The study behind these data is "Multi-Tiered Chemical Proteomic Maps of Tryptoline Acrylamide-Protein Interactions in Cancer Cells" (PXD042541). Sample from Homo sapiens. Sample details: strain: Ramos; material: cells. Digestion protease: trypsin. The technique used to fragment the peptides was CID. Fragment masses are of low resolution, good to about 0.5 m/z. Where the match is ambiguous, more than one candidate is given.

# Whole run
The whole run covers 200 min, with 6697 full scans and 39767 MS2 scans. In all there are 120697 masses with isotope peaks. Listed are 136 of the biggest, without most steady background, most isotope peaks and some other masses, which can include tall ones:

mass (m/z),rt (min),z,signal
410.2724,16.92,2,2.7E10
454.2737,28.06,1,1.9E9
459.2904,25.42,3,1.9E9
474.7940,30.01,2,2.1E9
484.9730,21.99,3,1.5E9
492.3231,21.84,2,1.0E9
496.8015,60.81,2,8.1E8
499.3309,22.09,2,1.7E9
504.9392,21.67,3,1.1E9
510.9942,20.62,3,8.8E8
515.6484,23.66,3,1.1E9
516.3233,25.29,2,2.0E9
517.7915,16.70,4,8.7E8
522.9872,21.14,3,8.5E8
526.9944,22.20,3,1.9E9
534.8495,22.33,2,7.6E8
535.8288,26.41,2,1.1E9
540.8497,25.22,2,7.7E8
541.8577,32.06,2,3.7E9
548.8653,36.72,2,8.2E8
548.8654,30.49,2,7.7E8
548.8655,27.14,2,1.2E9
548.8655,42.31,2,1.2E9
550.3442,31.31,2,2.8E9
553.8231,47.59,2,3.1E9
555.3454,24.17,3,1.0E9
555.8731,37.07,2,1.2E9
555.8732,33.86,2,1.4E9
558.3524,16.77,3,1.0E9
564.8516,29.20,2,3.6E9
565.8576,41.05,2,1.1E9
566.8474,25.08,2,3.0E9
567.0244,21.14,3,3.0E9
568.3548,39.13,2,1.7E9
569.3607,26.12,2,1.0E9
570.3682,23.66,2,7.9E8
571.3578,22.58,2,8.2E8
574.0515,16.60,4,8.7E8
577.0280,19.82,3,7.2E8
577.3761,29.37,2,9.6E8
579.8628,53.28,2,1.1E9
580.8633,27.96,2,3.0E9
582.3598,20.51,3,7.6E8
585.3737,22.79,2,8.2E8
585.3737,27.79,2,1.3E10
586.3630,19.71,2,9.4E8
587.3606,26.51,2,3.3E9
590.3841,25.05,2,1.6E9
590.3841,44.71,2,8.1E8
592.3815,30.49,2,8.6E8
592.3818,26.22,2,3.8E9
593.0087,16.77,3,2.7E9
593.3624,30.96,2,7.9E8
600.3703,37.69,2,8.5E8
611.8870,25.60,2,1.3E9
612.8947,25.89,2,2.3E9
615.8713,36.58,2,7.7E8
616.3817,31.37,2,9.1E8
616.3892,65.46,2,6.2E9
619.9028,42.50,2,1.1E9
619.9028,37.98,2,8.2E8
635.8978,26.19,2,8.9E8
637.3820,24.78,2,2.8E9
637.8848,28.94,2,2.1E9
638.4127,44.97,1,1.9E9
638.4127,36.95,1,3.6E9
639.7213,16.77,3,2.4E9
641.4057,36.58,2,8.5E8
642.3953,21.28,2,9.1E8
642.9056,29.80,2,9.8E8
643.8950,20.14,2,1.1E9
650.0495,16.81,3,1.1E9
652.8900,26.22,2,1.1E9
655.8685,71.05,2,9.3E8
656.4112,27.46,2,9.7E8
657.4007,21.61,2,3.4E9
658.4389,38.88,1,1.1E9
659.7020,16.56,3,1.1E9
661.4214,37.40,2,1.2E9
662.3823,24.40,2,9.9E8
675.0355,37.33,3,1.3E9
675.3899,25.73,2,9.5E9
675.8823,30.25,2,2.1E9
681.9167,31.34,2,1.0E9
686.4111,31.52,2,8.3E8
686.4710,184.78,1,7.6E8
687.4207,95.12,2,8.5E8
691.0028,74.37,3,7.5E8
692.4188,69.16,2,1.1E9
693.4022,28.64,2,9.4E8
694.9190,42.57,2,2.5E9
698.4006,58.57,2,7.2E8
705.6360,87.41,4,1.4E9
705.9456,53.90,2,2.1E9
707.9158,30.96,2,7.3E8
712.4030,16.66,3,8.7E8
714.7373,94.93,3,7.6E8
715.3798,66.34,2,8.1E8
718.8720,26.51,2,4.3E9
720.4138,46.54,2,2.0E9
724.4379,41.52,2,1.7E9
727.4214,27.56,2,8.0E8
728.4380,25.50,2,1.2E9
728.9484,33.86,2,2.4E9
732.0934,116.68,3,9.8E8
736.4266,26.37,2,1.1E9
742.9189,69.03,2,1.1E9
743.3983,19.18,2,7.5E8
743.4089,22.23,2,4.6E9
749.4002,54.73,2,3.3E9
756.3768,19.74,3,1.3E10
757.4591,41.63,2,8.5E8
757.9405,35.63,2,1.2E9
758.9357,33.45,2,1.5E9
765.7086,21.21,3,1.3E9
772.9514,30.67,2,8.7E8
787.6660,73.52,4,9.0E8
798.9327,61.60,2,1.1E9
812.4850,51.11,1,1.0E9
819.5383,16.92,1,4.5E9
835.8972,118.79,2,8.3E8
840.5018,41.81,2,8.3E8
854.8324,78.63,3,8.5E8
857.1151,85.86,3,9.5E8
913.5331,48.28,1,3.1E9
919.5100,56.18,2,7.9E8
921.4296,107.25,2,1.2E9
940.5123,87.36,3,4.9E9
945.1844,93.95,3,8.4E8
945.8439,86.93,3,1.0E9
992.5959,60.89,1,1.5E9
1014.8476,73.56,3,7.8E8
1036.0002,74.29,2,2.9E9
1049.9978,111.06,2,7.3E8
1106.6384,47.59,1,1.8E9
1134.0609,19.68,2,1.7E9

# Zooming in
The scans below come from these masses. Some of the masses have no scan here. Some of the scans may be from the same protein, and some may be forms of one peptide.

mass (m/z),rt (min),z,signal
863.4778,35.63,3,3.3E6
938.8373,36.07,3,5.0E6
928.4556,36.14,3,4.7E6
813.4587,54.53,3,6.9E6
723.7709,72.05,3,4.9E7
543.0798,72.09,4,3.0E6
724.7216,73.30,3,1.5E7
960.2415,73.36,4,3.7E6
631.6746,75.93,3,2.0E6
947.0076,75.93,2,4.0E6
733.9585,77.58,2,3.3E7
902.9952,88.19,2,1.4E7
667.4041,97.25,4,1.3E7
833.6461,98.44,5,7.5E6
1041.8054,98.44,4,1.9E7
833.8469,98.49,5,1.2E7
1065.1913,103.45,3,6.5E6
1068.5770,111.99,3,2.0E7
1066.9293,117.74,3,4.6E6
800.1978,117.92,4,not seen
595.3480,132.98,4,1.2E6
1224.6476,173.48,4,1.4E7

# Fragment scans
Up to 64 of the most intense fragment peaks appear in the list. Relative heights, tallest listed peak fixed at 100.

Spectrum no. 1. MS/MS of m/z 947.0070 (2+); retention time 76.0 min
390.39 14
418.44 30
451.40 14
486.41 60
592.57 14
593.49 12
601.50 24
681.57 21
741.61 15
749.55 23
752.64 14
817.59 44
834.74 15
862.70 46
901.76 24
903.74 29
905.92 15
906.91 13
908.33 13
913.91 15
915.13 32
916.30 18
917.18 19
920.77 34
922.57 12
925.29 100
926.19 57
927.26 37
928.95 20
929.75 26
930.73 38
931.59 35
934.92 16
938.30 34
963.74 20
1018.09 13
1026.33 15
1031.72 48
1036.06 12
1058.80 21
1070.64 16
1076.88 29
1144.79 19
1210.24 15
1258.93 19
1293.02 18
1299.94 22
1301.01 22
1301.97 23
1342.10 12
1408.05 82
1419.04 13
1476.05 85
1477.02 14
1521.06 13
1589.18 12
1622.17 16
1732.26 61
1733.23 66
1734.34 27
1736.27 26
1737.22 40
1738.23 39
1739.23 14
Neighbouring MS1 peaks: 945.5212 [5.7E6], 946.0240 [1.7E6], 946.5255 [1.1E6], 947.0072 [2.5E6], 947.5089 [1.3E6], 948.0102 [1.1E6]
Fragment matches: 390.39 a1 | 418.44 b1 | 486.41 y4 | 601.50 y5 | 749.55 b4 | 817.59 y7 | 834.74 a5 | 862.70 b5 | 930.73 y8 | 938.30 p-H2O++ | 963.74 b6 | 1031.72 y9 | 1058.80 b7-H2O | 1076.88 b7 | 1144.79 y10 | 1258.93 y11 | 1293.02 b9 | 1408.05 b10 | 1419.04 y12 | 1476.05 y13 | 1477.02 y13 M+1 | 1521.06 b11 | 1622.17 b12
Peptide: [+304.2071]-LGC[+57.0215]NITISEDITPR
Estimated confidence: secure, 99%

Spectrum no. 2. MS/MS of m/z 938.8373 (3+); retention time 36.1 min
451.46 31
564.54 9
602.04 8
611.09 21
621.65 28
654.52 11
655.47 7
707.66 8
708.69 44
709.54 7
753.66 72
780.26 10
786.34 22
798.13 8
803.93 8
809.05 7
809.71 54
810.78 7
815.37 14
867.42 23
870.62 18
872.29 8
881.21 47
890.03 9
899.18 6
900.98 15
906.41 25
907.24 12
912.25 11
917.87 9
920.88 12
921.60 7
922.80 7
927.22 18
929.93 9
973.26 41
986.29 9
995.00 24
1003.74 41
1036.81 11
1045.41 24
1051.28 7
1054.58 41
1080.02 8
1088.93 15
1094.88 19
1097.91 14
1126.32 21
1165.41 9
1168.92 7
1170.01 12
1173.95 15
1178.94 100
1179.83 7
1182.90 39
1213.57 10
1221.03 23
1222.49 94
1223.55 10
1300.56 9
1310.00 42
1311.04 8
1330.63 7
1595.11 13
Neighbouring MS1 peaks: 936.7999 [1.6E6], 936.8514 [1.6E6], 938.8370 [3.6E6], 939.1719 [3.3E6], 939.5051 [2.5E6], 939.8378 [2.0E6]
Fragment matches: 451.46 y1 | 564.54 y2 | 611.09 y9++ | 621.65 y3 | 654.52 y10++ | 708.69 y4 | 709.54 y4 M+1 | 753.66 y12++ | 786.34 y21+++ | 798.13 b17++ | 809.71 y5 | 810.78 y5 M+1 | 815.37 y22+++ | 867.42 y24+++ | 870.62 b9 | 872.29 y15-H2O++ | 881.21 y15++ | 890.03 b19++ | 922.80 y6 | 973.26 y17++ | 1003.74 b21++ | 1036.81 y7 | 1045.41 b22-H2O++ | 1051.28 y18++ | 1088.93 b23-H2O++ | 1094.88 y19++ | 1097.91 b23++ | 1126.32 b24++ | 1170.01 y21-H2O++ | 1173.95 b25-H2O++ | 1178.94 y21++ | 1182.90 b25++ | 1213.57 y22-H2O++ | 1221.03 y9 | 1222.49 y22++ | 1300.56 y24++ | 1595.11 b17
Peptide: NTGVSPASRPSPGTPTSPSNLTSGLK[+304.2071]
Estimated confidence: secure, 99%

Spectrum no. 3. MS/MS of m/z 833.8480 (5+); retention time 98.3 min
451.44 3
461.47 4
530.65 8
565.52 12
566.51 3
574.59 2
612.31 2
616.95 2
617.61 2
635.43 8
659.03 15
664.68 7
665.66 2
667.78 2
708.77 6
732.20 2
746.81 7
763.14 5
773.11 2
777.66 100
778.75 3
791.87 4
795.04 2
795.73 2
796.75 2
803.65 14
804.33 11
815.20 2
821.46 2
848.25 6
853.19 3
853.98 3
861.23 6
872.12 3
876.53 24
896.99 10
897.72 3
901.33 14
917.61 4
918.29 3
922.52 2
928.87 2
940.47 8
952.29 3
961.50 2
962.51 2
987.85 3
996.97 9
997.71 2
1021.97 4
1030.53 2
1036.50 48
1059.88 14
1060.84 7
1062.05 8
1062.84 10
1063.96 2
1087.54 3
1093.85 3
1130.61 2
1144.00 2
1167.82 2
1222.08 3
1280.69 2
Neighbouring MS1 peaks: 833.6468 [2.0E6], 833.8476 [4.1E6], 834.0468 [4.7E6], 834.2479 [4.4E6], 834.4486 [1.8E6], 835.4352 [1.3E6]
Fragment matches: 451.44 y1 | 461.47 b5++ | 565.52 y2 | 566.51 y2 M+1 | 664.68 y3 | 665.66 y3 M+1 | 746.81 y8++ | 777.66 y4 | 778.75 y4 M+1 | 796.75 b11++ | 803.65 y9++ | 861.23 b12++ | 896.99 y11++ | 996.97 b15++ | 1059.88 y7 | 1060.84 y7 M+1 | 1144.00 b17++
Peptide: [+304.2071]-SREEDPTLTEEEISAMYSSVNK[+304.2071]PGQLVNK[+304.2071] at M+1
Estimated confidence: probable, 85%
Competing matches: [+304.2071]-SREEDPTLTEEEISAMYSSVN[+0.9840]K[+304.2071]PGQLVNK[+304.2071] - outside chance, 10%
The extra dalton could be deamidation or an isotope peak.

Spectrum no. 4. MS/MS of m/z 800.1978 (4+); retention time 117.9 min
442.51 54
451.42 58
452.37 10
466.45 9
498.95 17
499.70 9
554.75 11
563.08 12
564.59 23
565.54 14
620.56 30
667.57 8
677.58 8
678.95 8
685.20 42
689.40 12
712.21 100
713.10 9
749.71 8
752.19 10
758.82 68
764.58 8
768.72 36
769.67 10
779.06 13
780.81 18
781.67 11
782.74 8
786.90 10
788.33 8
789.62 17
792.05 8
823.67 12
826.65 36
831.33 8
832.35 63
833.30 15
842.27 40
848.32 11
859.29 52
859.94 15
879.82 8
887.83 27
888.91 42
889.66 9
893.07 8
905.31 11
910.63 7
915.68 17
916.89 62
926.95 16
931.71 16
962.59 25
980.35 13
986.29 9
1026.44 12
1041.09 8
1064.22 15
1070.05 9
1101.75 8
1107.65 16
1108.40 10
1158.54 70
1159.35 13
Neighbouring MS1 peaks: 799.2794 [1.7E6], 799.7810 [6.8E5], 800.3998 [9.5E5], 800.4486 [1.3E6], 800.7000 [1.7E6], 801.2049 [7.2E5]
Fragment matches: 442.51 y2++ | 451.42 y1 | 452.37 y1 M+1 | 498.95 y3++ | 563.08 y4++ | 620.56 y5++ | 685.20 y6++ | 689.40 b3 | 712.21 b9++ | 768.72 b10++ | 842.27 b11++ | 888.91 y9++ | 915.68 b12++ | 931.71 b5 | 980.35 b13++ | 1026.44 y11++ | 1101.75 b15++ | 1158.54 b16++
Peptide: [+304.2071]-QQQLESEQFLFFEDQLK[+304.2071]K[+304.2071]
Estimated confidence: secure, 99%

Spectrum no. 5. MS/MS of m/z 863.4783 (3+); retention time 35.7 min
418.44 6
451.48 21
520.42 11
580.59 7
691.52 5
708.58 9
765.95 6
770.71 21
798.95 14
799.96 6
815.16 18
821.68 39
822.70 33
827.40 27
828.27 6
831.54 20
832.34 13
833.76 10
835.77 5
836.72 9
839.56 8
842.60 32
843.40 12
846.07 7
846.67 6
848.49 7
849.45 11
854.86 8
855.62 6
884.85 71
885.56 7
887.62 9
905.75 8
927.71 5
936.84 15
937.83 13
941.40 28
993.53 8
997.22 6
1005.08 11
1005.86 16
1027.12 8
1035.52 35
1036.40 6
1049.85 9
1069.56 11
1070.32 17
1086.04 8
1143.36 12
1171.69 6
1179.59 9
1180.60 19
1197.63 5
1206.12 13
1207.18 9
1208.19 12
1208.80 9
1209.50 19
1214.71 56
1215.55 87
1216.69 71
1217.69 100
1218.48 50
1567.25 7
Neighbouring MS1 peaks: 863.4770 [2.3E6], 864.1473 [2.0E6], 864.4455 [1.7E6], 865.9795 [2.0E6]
Fragment matches: 451.48 y1 | 520.42 b2 | 580.59 y2 | 691.52 y3-NH3 | 708.58 y3 | 770.71 b8++ | 798.95 y8++ | 821.68 y4 | 827.40 b9++ | 846.67 b5-H2O | 884.85 b10++ | 936.84 y5 | 941.40 b11++ | 993.53 b6 | 1005.08 b12++ | 1035.52 y12++ | 1049.85 y6 | 1069.56 b13++ | 1086.04 y13++
Peptide: [+304.2071]-NTPC[+57.0215]SENK[+304.2071]LDIQEK[+304.2071]
Estimated confidence: secure, 99%

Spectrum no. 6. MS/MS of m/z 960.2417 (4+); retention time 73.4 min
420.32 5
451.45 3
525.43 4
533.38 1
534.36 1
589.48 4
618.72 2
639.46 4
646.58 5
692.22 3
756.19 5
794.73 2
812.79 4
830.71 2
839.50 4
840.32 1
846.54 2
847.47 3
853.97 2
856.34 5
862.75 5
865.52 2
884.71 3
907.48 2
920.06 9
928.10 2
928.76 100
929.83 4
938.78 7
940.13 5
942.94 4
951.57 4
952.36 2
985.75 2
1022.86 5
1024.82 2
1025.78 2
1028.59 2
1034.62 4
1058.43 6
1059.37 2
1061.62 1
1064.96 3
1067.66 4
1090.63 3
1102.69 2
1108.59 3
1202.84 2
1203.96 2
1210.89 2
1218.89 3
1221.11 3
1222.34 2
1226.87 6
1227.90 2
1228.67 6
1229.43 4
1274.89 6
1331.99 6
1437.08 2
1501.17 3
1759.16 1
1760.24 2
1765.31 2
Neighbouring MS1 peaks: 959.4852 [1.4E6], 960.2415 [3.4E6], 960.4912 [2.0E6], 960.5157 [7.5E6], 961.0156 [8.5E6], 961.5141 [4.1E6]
Fragment matches: 451.45 y1 | 639.46 y3 | 862.75 y13++ | 1025.78 y7
Peptide: [+304.2071]-NDK[+304.2071]ESEAQISWFAPEDHGYGTEVSTK[+304.2071]
Estimated confidence: secure, 98%

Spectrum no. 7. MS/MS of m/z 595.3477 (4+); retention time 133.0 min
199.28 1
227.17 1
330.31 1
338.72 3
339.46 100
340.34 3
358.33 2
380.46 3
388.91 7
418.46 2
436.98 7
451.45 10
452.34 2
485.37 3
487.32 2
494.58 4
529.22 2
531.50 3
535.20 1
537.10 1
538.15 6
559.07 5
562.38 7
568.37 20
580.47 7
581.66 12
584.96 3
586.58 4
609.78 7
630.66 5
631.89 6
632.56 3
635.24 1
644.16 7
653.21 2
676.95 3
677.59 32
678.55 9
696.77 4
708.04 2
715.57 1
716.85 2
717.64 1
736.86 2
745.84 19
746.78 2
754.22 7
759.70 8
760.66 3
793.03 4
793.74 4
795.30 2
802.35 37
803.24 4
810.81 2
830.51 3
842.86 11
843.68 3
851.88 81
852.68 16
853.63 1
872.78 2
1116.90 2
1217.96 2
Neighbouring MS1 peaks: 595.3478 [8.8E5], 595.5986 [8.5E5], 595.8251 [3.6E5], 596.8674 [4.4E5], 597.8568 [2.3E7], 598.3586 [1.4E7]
Fragment matches: 339.46 y3++ | 388.91 y4++ | 418.46 b1 | 451.45 y1 | 452.34 y1 M+1 | 531.50 b2 | 538.15 y7++ | 580.47 y2 | 581.66 y8++ | 630.66 b3 | 644.16 b9-H2O++ | 653.21 b9++ | 677.59 y3 | 678.55 y3 M+1 | 696.77 y10++ | 708.04 b10-H2O++ | 745.84 b11++ | 754.22 y11++ | 802.35 b12++ | 842.86 b13-H2O++ | 851.88 b13++
Peptide: [+304.2071]-ILVELDETSQGLVPEK[+304.2071]
Estimated confidence: secure, 99%

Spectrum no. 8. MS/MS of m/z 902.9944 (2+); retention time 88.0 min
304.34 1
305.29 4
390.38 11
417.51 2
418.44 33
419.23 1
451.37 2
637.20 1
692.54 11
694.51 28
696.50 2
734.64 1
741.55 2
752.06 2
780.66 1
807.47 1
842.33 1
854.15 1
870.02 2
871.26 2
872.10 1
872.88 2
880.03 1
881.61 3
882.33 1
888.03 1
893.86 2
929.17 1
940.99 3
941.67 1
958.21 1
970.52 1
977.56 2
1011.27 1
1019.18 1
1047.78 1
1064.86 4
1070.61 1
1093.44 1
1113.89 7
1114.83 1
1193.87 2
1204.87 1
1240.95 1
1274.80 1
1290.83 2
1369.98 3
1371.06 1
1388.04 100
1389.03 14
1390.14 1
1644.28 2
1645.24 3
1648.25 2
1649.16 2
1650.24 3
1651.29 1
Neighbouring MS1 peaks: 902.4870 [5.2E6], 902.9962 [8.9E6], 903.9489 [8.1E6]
Fragment matches: 390.38 a1 | 418.44 b1 | 692.54 y6 | 694.51 y13++ | 881.61 b6-H2O | 977.56 y9 | 1064.86 y10 | 1113.89 b8 | 1114.83 b8 M+1 | 1193.87 y11 | 1290.83 y12 | 1369.98 y13-H2O | 1371.06 y13-H2O M+1 | 1388.04 y13 | 1389.03 y13 M+1
Peptide: [+304.2071]-IPPESAVDTMLTAR
Estimated confidence: secure, 99%

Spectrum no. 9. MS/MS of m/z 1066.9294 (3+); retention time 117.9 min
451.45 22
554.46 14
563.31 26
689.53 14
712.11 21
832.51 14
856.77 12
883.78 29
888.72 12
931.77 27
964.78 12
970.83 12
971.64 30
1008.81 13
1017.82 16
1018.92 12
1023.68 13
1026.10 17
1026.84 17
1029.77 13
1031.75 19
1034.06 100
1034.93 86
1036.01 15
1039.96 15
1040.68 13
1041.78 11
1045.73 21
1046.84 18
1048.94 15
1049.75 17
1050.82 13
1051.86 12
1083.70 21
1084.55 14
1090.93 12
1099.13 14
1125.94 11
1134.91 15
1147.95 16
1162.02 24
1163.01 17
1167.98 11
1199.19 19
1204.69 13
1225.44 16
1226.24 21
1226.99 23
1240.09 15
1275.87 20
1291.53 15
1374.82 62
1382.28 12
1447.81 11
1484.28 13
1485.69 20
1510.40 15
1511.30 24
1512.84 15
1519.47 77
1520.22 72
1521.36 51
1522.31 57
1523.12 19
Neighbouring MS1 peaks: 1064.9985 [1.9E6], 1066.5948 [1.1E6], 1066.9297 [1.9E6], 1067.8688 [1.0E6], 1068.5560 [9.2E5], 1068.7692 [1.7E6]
Fragment matches: 451.45 y1 | 563.31 y4++ | 689.53 b3 | 712.11 b9++ | 883.78 y2 | 888.72 y9++ | 931.77 b5 | 1026.10 y11++ | 1090.93 y12++ | 1240.09 y5 | 1275.87 b8
Peptide: [+304.2071]-QQQLESEQFLFFEDQLK[+304.2071]K[+304.2071] at M+1
Estimated confidence: uncertain, 60%
Competing matches: [+304.2071]-QQQLESEQFLFFEDQ[+0.9840]LK[+304.2071]K[+304.2071] - uncertain, 40%
The extra dalton could be deamidation or an isotope peak.

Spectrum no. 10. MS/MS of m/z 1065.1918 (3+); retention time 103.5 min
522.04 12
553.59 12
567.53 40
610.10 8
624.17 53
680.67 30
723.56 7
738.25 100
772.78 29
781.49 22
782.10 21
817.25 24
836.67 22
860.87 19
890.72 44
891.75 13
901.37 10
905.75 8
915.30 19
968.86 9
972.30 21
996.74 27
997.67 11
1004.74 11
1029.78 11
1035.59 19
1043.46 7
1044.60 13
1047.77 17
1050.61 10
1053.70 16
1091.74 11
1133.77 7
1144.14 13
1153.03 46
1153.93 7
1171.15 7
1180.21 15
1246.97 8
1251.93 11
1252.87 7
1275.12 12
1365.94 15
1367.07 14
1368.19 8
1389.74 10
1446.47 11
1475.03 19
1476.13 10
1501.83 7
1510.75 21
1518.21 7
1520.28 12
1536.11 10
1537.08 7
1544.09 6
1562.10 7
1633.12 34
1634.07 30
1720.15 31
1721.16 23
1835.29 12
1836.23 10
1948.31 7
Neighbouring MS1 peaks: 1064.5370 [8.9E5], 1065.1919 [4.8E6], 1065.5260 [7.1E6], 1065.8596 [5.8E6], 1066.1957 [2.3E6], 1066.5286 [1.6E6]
Fragment matches: 567.53 b7++ | 624.17 b8++ | 680.67 b9++ | 738.25 b10++ | 817.25 y14++ | 836.67 b5 | 860.87 y15++ | 890.72 y7 | 891.75 y7 M+1 | 915.30 b14++ | 972.30 b15++ | 996.74 b6 | 997.67 b6 M+1 | 1004.74 y8 | 1043.46 b16-H2O++ | 1091.74 y9 | 1133.77 b7 | 1153.03 b18++ | 1246.97 b8 | 1251.93 y10 | 1252.87 y10 M+1 | 1365.94 y11 | 1367.07 y11 M+1 | 1475.03 b10 | 1476.13 b10 M+1 | 1544.09 b11-H2O | 1562.10 b11 | 1633.12 y14 | 1634.07 y14 M+1 | 1720.15 y15 | 1721.16 y15 M+1 | 1948.31 y17
Peptide: [+304.2071]-SLTTEC[+57.0215]HLLDSPGLNC[+57.0215]SNPFTQLER
Estimated confidence: secure, 99%

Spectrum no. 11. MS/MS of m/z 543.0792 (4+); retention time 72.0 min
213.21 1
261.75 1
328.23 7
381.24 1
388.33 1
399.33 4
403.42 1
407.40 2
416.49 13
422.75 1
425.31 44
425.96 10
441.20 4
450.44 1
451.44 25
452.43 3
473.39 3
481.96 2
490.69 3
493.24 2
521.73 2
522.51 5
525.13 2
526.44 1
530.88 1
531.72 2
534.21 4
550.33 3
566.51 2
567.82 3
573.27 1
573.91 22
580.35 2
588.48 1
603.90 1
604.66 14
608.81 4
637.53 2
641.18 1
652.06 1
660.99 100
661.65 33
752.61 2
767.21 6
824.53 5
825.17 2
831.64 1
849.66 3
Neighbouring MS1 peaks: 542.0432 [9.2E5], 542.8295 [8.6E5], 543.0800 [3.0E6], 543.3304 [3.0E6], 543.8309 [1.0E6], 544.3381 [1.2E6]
Fragment matches: 416.49 y5-H2O++ | 425.31 y5++ | 451.44 y1 | 452.43 y1 M+1 | 490.69 b3++ | 522.51 y2 | 604.66 b5++ | 637.53 y3 | 752.61 y4 | 767.21 b8++ | 824.53 b9++ | 849.66 y5
Peptide: [+304.2071]-K[+304.2071]LELDIPDDAK[+304.2071]
Estimated confidence: secure, 99%

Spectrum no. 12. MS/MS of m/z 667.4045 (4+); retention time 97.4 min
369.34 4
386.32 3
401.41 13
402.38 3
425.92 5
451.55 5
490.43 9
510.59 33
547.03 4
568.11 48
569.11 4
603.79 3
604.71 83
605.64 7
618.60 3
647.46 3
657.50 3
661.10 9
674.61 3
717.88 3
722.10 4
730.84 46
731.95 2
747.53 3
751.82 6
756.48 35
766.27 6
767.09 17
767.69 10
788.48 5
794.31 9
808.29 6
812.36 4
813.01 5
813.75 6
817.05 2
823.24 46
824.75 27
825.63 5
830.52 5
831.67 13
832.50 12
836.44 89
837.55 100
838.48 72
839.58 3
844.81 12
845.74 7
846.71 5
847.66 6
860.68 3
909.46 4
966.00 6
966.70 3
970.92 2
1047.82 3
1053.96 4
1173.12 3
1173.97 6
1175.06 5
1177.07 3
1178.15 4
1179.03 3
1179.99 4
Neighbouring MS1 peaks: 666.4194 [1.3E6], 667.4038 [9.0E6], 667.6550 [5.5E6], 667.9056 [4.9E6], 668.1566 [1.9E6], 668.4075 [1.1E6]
Against scan 11, this peptide measures about 497.30 Da heavier. Shared peaks include scan 11's b3++, b5++, b8++ and b9++.
Fragment matches: 401.41 y3 | 402.38 y3 M+1 | 490.43 b3++ | 510.59 y6++ | 568.11 y7++ | 604.71 b5++ | 661.10 b6++ | 730.84 y10++ | 756.48 b12+++ | 767.09 b8++ | 824.75 b9++ | 831.67 b14+++ | 844.81 y12++
Peptide: [+304.2071]-K[+304.2071]LELDIPDDAK[+304.2071]DLIR
Estimated confidence: secure, 99%

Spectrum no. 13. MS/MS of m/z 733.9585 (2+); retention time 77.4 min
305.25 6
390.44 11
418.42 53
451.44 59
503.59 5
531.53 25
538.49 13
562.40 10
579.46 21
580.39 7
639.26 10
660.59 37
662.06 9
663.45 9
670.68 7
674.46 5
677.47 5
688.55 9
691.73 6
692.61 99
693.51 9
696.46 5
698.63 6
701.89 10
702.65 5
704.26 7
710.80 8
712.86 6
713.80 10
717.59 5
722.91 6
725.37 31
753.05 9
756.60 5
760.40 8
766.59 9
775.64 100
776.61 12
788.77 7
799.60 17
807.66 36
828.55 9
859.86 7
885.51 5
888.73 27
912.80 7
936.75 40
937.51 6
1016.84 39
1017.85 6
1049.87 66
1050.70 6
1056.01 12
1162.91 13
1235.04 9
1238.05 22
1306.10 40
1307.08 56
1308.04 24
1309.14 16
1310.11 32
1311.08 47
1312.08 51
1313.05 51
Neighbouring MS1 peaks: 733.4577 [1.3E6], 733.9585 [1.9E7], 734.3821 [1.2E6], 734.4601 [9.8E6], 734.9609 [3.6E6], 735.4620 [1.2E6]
Fragment matches: 390.44 a1 | 418.42 b1 | 451.44 y1 | 503.59 a2 | 531.53 b2 | 579.46 y2 | 580.39 y2 M+1 | 660.59 b3 | 692.61 y3 | 693.51 y3 M+1 | 725.37 p-H2O++ | 775.64 b4 | 776.61 b4 M+1 | 807.66 y4 | 888.73 b5 | 936.75 y5 | 1016.84 b6 | 1017.85 b6 M+1 | 1049.87 y6 | 1050.70 y6 M+1
Peptide: [+304.2071]-LLEDLQK[+304.2071]
Estimated confidence: uncertain, 40%
Competing matches: [+304.2071]-ILEDLQK[+304.2071] - uncertain, 40%; [+304.2071]-LLEDIQK[+304.2071] - outside chance, 15%
Mass alone cannot separate the I and L versions.

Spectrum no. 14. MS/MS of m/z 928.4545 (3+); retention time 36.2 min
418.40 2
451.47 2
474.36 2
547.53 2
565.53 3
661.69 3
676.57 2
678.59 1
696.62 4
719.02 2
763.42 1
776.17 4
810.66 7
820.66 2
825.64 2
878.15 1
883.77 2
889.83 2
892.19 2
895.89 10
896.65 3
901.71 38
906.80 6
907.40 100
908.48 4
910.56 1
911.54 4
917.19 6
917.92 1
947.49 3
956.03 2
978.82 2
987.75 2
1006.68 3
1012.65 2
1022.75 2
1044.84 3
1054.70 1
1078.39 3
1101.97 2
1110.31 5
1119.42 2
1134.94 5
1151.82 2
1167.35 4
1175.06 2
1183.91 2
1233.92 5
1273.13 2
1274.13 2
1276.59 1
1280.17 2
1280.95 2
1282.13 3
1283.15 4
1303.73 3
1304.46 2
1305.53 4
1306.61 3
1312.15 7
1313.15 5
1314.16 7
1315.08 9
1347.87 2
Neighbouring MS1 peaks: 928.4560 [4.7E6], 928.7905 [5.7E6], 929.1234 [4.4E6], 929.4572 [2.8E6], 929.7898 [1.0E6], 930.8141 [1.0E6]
Fragment matches: 451.47 y1 | 565.53 y2 | 676.57 b3 | 696.62 y3 | 776.17 y10++ | 810.66 y4 | 987.75 b14++ | 1006.68 b6 | 1167.35 b17++ | 1183.91 y17++ | 1233.92 b8 | 1347.87 b9
Peptide: [+304.2071]-LEESGWQVNNNM[+15.9949]NHNMNK[+304.2071]
Estimated confidence: secure, 99%

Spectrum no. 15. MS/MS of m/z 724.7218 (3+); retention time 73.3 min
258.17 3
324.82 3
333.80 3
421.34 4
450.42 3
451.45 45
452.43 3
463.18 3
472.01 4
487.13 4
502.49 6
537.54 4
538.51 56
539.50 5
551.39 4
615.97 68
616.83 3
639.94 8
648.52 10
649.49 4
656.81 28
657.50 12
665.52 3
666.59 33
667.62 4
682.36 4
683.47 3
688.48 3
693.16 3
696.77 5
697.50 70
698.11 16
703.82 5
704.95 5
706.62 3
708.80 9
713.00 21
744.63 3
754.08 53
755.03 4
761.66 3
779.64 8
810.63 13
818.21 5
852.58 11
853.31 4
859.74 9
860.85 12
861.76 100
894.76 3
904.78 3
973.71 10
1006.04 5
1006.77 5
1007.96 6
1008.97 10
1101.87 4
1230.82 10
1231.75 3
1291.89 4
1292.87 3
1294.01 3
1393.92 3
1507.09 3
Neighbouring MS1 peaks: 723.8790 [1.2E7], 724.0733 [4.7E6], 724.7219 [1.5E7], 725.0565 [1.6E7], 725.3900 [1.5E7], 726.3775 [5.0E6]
Fragment matches: 451.45 y1 | 452.43 y1 M+1 | 472.01 y5++ | 538.51 y2 | 539.50 y2 M+1 | 551.39 b6++ | 615.97 b7++ | 648.52 y3-H2O | 666.59 y3 | 667.62 y3 M+1 | 688.48 b8-H2O++ | 697.50 b8++ | 754.08 b9++ | 761.66 y4-H2O | 779.64 y4 | 810.63 b4 | 818.21 b10++ | 852.58 b11-H2O++ | 861.76 b11++ | 973.71 b5 | 1230.82 b7 | 1231.75 b7 M+1 | 1393.92 b8
Peptide: [+304.2071]-YNVEYQEYLQSK[+304.2071]
Estimated confidence: secure, 99%

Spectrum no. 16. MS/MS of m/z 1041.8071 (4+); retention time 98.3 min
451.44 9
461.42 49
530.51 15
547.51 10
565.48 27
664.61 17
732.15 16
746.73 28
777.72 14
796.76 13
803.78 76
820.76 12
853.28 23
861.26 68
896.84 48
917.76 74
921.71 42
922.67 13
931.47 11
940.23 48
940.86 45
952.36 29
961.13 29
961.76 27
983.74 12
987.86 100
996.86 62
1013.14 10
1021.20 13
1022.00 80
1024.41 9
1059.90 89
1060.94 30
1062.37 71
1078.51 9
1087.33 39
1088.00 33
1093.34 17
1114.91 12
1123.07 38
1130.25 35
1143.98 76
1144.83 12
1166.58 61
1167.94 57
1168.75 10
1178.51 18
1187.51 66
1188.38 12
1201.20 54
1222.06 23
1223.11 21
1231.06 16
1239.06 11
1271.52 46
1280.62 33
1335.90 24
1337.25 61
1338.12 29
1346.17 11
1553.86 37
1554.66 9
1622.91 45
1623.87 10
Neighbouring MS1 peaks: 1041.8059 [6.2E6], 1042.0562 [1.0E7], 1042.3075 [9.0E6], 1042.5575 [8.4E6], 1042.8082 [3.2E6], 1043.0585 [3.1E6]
Fragment matches: 451.44 y1 | 461.42 b5++ | 530.51 y7++ or b2-H2O | 565.48 y2 | 664.61 y3 | 732.15 b10++ | 746.73 y8++ | 777.72 y4 or y16+++ | 796.76 b11++ | 803.78 y9++ | 853.28 y10++ | 861.26 b12++ | 896.84 y11++ | 917.76 b13++ | 921.71 b5 | 922.67 b5 M+1 | 940.23 y12++ | 961.13 b14++ | 996.86 b15++ | 1059.90 y7 | 1060.94 y7 M+1 | 1062.37 b16++ | 1087.33 y14++ | 1123.07 y15++ | 1130.25 b25+++ | 1143.98 b17++ | 1166.58 y16++ | 1167.94 b26+++ | 1178.51 b18-NH3++ or b18-H2O++ | 1187.51 b18++ | 1231.06 b19++ | 1337.25 b21++
Peptide: [+304.2071]-SREEDPTLTEEEISAMYSSVNK[+304.2071]PGQLVNK[+304.2071]
Estimated confidence: secure, 99%

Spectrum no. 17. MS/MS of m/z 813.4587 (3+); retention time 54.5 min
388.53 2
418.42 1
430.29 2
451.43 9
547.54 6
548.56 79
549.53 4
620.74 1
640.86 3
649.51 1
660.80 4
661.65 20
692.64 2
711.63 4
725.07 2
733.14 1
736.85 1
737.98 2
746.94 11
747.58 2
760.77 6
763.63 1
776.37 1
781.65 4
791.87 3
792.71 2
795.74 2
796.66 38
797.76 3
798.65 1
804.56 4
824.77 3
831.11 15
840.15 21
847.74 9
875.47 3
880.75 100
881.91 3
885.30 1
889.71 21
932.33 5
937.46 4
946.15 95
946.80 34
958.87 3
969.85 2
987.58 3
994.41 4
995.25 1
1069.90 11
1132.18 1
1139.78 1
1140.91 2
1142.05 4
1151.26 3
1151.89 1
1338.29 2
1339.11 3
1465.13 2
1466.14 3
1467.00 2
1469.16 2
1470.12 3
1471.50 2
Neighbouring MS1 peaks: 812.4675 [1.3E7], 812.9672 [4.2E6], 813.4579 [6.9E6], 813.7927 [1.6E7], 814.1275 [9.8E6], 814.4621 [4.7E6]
Fragment matches: 418.42 b1 | 451.43 y1 | 548.56 y2 | 549.53 y2 M+1 | 661.65 y3 | 711.63 b9++ | 737.98 b10-H2O++ | 746.94 b10++ | 760.77 y4 | 796.66 b11++ | 804.56 y12++ | 831.11 b12-H2O++ | 840.15 b12++ | 847.74 y5 | 880.75 b13-H2O++ | 889.71 b13++ | 946.15 b14++ | 946.80 y6
Peptide: [+304.2071]-IRQEEC[+57.0215]AETAVSVIPK[+304.2071]
Estimated confidence: secure, 99%

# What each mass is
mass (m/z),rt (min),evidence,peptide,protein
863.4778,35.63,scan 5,[+304.2071]-NTPC[+57.0215]SENK[+304.2071]LDIQEK[+304.2071],DHX36
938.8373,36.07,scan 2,NTGVSPASRPSPGTPTSPSNLTSGLK[+304.2071],RPRD2
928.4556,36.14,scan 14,[+304.2071]-LEESGWQVNNNM[+15.9949]NHNMNK[+304.2071],DLGAP5
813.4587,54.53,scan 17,[+304.2071]-IRQEEC[+57.0215]AETAVSVIPK[+304.2071],DLGAP5
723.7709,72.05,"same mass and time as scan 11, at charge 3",[+304.2071]-K[+304.2071]LELDIPDDAK[+304.2071],DLGAP5
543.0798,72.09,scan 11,[+304.2071]-K[+304.2071]LELDIPDDAK[+304.2071],DLGAP5
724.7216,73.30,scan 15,[+304.2071]-YNVEYQEYLQSK[+304.2071],STAMBPL1
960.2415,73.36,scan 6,[+304.2071]-NDK[+304.2071]ESEAQISWFAPEDHGYGTEVSTK[+304.2071],DHX36
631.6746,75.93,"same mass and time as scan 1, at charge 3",[+304.2071]-LGC[+57.0215]NITISEDITPR,STAMBPL1
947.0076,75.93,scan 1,[+304.2071]-LGC[+57.0215]NITISEDITPR,STAMBPL1
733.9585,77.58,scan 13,[+304.2071]-LLEDLQK[+304.2071] (I or L uncertain),DHX36 (or a close relative)
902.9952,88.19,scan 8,[+304.2071]-IPPESAVDTMLTAR,PAG1
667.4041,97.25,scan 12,[+304.2071]-K[+304.2071]LELDIPDDAK[+304.2071]DLIR,DLGAP5
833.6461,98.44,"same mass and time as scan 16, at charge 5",[+304.2071]-SREEDPTLTEEEISAMYSSVNK[+304.2071]PGQLVNK[+304.2071],PAG1
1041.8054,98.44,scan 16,[+304.2071]-SREEDPTLTEEEISAMYSSVNK[+304.2071]PGQLVNK[+304.2071],PAG1
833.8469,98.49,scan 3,[+304.2071]-SREEDPTLTEEEISAMYSSVNK[+304.2071]PGQLVNK[+304.2071] at M+1,PAG1
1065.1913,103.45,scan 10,[+304.2071]-SLTTEC[+57.0215]HLLDSPGLNC[+57.0215]SNPFTQLER,DLGAP5
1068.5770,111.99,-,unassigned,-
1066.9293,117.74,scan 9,[+304.2071]-QQQLESEQFLFFEDQLK[+304.2071]K[+304.2071] at M+1 (uncertain),STAMBPL1
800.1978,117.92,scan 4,[+304.2071]-QQQLESEQFLFFEDQLK[+304.2071]K[+304.2071],STAMBPL1
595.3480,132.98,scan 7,[+304.2071]-ILVELDETSQGLVPEK[+304.2071],DLGAP5
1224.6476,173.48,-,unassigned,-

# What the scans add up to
- Scans 1, 4, 9 and 15: 3 peptides of AMSH-like protease (STAMBPL1, Q96FJ0). These scans cover residues 36-49, 129-140 and 169-186 of its 436 residues.
- Scans 3, 8 and 16: 2 peptides of Phosphoprotein associated with glycosphingolipid-enriched microdomains 1 (PAG1, Q9NWQ8). These scans cover residues 136-149 and 301-329 of its 432 residues.
- Scans 5, 6 and 13: 3 peptides of ATP-dependent DNA/RNA helicase DHX36 (DHX36, Q9H2U1). These scans cover residues 106-145 and 184-190 of its 1008 residues. 1 of the peptides could also come from a close relative.
- Scans 7, 10, 11, 12, 14 and 17: 6 peptides of Disks large-associated protein 5 (DLGAP5, Q15398). These scans cover residues 59-74, 454-468, 530-547, 587-602 and 796-820 of its 846 residues.